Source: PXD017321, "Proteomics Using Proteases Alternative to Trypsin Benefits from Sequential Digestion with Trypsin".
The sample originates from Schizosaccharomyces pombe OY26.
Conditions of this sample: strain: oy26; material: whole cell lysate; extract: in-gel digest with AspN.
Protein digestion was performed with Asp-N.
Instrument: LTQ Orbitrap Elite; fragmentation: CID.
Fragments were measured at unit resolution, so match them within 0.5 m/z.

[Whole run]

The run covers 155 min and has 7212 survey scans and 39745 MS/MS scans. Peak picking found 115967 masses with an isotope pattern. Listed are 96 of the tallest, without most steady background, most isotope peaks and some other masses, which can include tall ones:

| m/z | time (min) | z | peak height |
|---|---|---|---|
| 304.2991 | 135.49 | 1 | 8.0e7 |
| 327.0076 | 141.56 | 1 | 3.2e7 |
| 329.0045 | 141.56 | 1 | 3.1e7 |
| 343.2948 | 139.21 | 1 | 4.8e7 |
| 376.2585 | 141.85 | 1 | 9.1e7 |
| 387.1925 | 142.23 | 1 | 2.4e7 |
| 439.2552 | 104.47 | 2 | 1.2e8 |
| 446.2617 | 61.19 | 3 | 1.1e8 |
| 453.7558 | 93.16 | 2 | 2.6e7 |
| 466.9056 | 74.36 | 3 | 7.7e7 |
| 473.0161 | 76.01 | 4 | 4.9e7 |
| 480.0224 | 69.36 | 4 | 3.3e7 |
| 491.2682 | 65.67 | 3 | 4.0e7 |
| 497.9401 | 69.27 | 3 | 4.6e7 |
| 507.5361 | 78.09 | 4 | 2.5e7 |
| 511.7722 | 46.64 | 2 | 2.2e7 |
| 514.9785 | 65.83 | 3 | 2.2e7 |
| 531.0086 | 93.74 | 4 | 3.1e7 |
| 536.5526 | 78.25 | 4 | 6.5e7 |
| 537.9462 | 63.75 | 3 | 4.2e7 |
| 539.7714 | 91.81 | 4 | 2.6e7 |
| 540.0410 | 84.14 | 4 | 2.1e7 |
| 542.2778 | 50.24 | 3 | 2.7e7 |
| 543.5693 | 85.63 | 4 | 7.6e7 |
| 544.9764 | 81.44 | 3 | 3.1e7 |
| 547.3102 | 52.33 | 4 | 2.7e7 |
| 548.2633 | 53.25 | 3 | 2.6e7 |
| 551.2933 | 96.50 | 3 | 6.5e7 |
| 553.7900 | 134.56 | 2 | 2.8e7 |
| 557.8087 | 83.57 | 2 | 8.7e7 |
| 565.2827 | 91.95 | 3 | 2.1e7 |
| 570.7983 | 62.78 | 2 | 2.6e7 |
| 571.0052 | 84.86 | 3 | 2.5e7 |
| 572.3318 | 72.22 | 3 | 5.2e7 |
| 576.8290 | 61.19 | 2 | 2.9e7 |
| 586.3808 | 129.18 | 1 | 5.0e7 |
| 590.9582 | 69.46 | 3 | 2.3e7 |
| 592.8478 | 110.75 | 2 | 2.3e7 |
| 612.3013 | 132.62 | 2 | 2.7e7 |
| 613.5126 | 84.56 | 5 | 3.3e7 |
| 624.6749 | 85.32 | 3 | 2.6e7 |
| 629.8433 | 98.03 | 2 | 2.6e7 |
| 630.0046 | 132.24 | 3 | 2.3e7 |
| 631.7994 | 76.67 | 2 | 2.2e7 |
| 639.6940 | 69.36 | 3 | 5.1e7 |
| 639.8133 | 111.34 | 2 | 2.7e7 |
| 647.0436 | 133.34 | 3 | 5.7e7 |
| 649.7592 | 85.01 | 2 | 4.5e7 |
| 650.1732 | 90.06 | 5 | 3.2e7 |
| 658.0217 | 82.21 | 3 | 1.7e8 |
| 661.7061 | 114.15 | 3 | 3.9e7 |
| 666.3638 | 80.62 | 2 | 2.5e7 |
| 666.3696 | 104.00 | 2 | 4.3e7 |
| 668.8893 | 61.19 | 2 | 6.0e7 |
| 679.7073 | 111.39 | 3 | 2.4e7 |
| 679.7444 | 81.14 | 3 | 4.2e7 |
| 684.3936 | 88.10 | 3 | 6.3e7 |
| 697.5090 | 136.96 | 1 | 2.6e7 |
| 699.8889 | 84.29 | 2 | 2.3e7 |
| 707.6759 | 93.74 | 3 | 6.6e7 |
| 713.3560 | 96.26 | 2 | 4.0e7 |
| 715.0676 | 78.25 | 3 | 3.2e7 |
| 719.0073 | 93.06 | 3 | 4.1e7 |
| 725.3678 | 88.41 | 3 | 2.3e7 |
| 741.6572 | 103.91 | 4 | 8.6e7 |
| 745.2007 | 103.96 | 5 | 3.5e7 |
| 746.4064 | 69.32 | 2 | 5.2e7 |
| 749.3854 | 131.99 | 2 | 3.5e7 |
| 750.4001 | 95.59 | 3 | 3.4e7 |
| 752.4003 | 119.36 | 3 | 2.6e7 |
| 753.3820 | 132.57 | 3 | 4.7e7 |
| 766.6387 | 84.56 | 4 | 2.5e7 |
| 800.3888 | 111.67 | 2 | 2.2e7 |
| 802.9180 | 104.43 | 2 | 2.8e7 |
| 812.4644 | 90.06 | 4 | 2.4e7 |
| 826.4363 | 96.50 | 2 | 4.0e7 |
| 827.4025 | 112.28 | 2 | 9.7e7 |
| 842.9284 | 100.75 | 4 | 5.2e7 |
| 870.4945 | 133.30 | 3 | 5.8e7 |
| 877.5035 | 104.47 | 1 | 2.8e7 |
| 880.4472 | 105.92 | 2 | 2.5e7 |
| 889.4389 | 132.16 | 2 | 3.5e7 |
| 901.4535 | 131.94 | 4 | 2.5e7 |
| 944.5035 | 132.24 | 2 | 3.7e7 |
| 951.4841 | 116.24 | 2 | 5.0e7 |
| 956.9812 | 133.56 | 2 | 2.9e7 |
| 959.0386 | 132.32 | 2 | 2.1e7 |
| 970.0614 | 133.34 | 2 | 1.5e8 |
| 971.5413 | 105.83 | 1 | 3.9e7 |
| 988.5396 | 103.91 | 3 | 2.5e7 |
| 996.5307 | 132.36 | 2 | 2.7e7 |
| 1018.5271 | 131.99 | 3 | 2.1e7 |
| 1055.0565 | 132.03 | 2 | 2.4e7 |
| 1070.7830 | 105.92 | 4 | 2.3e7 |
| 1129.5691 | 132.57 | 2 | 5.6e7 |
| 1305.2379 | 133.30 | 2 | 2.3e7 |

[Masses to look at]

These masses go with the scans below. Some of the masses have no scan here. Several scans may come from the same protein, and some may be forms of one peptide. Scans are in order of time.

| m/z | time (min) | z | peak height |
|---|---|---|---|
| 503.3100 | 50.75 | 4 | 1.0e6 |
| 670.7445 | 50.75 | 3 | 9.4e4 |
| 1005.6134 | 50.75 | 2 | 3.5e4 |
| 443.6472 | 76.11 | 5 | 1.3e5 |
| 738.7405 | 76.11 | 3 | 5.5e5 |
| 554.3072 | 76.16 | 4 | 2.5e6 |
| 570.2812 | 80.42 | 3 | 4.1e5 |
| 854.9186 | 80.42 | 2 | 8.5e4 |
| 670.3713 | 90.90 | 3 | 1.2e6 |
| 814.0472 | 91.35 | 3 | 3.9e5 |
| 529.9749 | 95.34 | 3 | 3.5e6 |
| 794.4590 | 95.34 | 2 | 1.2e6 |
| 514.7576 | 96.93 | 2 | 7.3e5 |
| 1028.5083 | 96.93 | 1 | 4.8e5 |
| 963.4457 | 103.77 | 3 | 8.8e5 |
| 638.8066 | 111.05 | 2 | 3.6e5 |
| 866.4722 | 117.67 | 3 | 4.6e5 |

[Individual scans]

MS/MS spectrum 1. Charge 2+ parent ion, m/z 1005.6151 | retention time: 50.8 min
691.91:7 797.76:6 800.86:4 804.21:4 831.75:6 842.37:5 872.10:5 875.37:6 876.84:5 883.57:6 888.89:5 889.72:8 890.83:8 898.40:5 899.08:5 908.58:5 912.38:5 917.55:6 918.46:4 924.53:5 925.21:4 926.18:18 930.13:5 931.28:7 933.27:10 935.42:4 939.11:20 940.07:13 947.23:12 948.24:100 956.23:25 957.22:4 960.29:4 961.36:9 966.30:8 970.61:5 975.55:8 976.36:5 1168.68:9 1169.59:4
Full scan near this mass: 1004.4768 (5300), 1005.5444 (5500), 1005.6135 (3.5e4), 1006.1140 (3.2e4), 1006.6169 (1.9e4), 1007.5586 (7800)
Rank 1: DTATAILRKKRKPNSLVV
Match confidence: high
Annotated peaks: y8 912.38; y10 1168.68; y17++ 948.24; b8 842.37; b9 970.61; b17++ 947.23; y10 13C 1169.59

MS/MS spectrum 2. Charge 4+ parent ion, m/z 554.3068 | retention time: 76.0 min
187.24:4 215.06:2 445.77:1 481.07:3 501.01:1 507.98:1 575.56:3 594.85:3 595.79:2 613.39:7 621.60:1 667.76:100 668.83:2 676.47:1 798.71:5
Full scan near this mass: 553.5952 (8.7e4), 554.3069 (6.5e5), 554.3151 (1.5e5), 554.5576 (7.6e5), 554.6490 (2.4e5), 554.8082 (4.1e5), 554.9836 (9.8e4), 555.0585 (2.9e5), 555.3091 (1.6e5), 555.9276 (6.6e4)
Rank 1: DVYLKPYFVEAYRPIRKG
Match confidence: high
Annotated peaks: y8++ 481.07; y10++ 594.85; y13++ 798.71; y16+++ 667.76; b2 215.06

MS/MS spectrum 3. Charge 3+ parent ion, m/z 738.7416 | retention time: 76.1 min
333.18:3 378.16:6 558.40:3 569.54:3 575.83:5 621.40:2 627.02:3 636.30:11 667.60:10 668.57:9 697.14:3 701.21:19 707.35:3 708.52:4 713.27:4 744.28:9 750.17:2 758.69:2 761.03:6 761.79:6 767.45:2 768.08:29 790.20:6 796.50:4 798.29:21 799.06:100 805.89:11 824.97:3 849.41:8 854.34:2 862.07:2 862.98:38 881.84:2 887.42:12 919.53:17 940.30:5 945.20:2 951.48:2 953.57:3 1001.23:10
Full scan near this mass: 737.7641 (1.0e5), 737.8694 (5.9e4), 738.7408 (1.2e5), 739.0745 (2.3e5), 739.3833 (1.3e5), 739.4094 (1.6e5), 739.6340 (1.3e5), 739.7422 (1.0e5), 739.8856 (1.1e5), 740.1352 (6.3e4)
Rank 1: DVYLKPYFVEAYRPIRKG
Match confidence: high
Annotated peaks: y12++ 750.17; y13++ 798.29; y14++ 862.98; y16+++ 667.60; b3 378.16; y6-H2O 708.52

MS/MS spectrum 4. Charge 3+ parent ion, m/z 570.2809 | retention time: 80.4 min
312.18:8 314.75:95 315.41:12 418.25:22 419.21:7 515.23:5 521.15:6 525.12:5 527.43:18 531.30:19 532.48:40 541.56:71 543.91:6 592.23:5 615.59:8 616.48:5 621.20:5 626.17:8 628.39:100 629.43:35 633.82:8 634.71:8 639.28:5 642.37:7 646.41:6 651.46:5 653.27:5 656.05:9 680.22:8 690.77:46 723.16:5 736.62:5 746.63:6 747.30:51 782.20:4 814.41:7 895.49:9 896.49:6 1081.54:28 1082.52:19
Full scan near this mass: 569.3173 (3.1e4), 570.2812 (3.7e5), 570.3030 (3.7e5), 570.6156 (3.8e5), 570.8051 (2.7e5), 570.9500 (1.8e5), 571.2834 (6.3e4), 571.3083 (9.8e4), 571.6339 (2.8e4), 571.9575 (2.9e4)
Rank 1: DTIIHWEGEPINRE
Match confidence: very high
Annotated peaks: y3 418.25; y4 531.30; y5 628.39; y5++ 314.75; y7 814.41; y10++ 633.82; y11++ 690.77; y12++ 747.30; b7 895.49; b9 1081.54; b9++ 541.56; b11++ 646.41; b3-H2O 312.18; y3 13C 419.21; y5 13C 629.43; b7 13C 896.49; b9 13C 1082.52

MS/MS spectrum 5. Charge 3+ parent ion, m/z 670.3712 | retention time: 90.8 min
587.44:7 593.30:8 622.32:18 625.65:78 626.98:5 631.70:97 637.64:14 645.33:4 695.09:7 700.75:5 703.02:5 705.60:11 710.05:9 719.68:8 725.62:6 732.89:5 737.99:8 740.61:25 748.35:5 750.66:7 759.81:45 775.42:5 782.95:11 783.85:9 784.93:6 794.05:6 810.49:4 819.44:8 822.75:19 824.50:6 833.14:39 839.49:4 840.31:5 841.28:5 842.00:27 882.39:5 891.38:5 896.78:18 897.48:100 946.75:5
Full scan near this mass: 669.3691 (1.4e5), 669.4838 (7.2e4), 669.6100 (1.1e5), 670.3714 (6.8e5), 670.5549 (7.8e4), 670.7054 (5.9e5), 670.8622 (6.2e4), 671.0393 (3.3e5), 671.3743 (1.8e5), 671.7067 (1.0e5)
Rank 1: DLFVVRGSMRQVEFKVV
Match confidence: high
Annotated peaks: b13++ 759.81; b14++ 833.14

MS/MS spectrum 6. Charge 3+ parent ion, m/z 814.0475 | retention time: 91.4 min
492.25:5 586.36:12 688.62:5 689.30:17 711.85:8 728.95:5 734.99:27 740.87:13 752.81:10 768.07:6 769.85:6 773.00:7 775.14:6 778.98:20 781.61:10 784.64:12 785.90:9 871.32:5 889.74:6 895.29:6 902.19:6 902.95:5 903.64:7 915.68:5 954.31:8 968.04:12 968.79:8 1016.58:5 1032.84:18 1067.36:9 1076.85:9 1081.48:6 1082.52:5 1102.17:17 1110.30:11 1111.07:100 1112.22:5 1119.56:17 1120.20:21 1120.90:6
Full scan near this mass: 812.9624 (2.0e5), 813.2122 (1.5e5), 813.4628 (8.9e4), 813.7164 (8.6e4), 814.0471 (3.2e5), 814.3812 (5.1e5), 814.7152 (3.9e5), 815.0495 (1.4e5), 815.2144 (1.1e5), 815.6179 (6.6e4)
Rank 1: DTIIHWEGEPINREDEESSLA
Match confidence: high
Annotated peaks: b7 895.29; b9 1081.48; b13++ 781.61; b15++ 903.64; b16++ 968.04; b17++ 1032.84; b19++ 1119.56; b20+++ 784.64; b9 13C 1082.52

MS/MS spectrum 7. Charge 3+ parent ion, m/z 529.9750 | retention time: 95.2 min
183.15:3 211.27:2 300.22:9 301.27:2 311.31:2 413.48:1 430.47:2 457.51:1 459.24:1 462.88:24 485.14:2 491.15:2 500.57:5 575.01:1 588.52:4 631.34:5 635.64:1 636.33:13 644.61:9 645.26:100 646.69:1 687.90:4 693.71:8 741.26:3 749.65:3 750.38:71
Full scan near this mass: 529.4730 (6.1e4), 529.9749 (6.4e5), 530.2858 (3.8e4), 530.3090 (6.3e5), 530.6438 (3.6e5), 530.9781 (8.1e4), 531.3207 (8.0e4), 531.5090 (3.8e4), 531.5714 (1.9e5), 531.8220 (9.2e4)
Rank 1: DIKYAERISVLPLA
Match confidence: high
Annotated peaks: y3 300.22; b10++ 588.52; b11++ 645.26; b12++ 693.71; b12+++ 462.88; b13++ 750.38; b13+++ 500.57; b2-H2O 211.27; b11-NH3++ or b11-H2O++ 636.33

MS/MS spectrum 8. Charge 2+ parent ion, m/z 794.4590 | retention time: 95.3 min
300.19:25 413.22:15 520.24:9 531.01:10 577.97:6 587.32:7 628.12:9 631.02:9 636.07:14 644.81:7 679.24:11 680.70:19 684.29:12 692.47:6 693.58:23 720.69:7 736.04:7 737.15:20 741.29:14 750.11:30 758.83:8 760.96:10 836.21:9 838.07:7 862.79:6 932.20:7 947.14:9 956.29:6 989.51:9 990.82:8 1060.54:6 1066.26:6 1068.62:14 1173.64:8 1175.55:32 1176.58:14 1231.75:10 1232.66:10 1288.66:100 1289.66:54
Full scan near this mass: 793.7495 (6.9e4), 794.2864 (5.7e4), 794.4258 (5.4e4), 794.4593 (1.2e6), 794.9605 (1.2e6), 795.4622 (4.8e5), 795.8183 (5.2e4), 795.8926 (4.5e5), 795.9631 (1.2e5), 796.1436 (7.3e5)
The same neutral mass as scan 7, in a different charge state and at about the same time. Shared peaks include scan 7's b11++, b12++, b13++ and y3.
Rank 1: DIKYAERISVLPLA
Match confidence: very high
Annotated peaks: y3 300.19; y4 413.22; y10 1068.62; y11 1231.75; y12++ 680.70; y13++ 737.15; b4 520.24; b8 989.51; b10 1175.55; b11 1288.66; b11++ 644.81; b12++ 693.58; b13++ 750.11; a6 692.47; b10 13C 1176.58; b11 13C 1289.66

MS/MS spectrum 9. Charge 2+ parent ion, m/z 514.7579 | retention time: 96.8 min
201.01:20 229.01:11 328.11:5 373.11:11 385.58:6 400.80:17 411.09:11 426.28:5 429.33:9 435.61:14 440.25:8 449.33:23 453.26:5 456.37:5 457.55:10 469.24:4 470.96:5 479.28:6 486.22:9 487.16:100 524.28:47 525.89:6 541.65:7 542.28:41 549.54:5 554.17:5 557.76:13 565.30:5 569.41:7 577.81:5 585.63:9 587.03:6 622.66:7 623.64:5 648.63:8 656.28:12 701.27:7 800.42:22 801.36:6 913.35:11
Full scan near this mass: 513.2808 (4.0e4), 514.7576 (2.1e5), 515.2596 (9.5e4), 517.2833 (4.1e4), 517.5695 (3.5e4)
Rank 1: DIVTINPC[+57.0215]P
Match confidence: very high
Annotated peaks: y3 373.11; y4 487.16; y6 701.27; y7 800.42; b2 229.01; b3 328.11; b4 429.33; b5 542.28; b6 656.28; y4-H2O 469.24; b4-H2O 411.09; b5-H2O 524.28; a2 201.01; b8 or y8 913.35; y7 13C 801.36

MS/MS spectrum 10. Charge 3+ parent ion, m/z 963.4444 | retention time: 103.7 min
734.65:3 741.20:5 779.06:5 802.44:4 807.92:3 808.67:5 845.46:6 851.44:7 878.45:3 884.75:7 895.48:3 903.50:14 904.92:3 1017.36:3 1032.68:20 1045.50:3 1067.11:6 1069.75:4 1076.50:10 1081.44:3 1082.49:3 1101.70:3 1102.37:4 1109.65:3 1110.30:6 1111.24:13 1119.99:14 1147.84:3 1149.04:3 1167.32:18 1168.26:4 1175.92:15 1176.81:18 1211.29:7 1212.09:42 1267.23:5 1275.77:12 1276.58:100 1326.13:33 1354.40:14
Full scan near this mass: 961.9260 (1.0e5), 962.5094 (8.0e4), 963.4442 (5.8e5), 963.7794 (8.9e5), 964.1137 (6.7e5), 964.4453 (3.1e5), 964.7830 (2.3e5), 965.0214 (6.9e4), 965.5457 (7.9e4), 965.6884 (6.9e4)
Compared with scan 6, this peptide measures about 448.19 Da heavier. The peaks in common include scan 6's b7, b9, b15++, b17++ and b19++.
Rank 1: DTIIHWEGEPINREDEESSLAEVGY
Match confidence: high
Annotated peaks: b7 895.48; b9 1081.44; b15++ 903.50; b17++ 1032.68; b19++ 1119.99; b20++ 1175.92; b22++ 1276.58; b24++ 1354.40; b20-H2O++ 1167.32

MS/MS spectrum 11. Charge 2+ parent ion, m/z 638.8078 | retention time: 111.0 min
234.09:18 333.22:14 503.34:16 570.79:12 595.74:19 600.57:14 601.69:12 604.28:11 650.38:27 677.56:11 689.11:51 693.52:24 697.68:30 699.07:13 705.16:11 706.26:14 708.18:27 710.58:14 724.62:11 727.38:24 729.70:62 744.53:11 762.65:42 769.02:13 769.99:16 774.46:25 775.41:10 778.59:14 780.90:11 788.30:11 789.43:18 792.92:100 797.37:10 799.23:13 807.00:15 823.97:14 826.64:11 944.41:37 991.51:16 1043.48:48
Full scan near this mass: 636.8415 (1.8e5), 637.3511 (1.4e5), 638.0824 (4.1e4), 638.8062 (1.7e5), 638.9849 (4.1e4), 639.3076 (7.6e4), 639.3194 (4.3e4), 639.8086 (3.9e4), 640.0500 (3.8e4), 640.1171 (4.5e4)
Rank 1: DVAPDEFGIVSQ
Match confidence: high
Annotated peaks: y2 234.09; y3 333.22; y5 503.34; y6 650.38; y9 991.51; b7 774.46; b9 944.41; b10 1043.48; b7 13C 775.41

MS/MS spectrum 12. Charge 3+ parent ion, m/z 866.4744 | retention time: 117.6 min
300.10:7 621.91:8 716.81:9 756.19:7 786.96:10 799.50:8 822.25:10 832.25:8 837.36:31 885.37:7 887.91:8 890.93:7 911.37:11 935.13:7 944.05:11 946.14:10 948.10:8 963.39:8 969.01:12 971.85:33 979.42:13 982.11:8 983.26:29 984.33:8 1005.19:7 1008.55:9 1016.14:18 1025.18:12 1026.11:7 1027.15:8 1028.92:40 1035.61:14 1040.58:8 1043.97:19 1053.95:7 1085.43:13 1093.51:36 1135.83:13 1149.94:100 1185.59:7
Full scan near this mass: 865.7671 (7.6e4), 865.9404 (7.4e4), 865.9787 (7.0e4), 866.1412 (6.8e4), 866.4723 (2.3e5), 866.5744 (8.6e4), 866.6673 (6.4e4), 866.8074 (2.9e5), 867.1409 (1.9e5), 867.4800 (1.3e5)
Rank 1: DIVTINPC[+57.0215]PDIKYAERISVLPLA
Match confidence: high
Annotated peaks: y17++ 971.85; y18++ 1028.92; y19++ 1085.43; y20++ 1135.83; y21++ 1185.59; b18++ 1043.97; b19++ 1093.51; b20++ 1149.94; a8 885.37

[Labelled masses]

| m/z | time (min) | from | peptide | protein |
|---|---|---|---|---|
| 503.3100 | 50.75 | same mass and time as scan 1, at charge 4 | DTATAILRKKRKPNSLVV | cdc48 |
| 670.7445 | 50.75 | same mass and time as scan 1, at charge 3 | DTATAILRKKRKPNSLVV | cdc48 |
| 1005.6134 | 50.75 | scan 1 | DTATAILRKKRKPNSLVV | cdc48 |
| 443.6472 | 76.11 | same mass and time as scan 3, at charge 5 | DVYLKPYFVEAYRPIRKG | cdc48 |
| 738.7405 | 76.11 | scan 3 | DVYLKPYFVEAYRPIRKG | cdc48 |
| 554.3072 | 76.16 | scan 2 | DVYLKPYFVEAYRPIRKG | cdc48 |
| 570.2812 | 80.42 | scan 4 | DTIIHWEGEPINRE | cdc48 |
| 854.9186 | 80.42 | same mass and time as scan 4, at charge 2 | DTIIHWEGEPINRE | cdc48 |
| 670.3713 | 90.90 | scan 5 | DLFVVRGSMRQVEFKVV | cdc48 |
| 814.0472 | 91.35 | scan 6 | DTIIHWEGEPINREDEESSLA | cdc48 |
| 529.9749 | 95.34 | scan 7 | DIKYAERISVLPLA | cdc48 |
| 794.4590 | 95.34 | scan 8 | DIKYAERISVLPLA | cdc48 |
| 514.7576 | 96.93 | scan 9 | DIVTINPC[+57.0215]P | cdc48 |
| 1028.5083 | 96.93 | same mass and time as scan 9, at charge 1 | DIVTINPC[+57.0215]P | cdc48 |
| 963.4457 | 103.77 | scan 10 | DTIIHWEGEPINREDEESSLAEVGY | cdc48 |
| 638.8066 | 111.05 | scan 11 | DVAPDEFGIVSQ | cdc48 |
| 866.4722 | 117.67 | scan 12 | DIVTINPC[+57.0215]PDIKYAERISVLPLA | cdc48 |

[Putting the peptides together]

- Scans 1, 2, 3, 4, 5, 6, 7, 8, 9, 10, 11 and 12: 10 peptides of Cell division cycle protein 48 (cdc48, Q9P3A7). These scans cover residues 31-48, 118-140 and 152-223 of its 815 residues.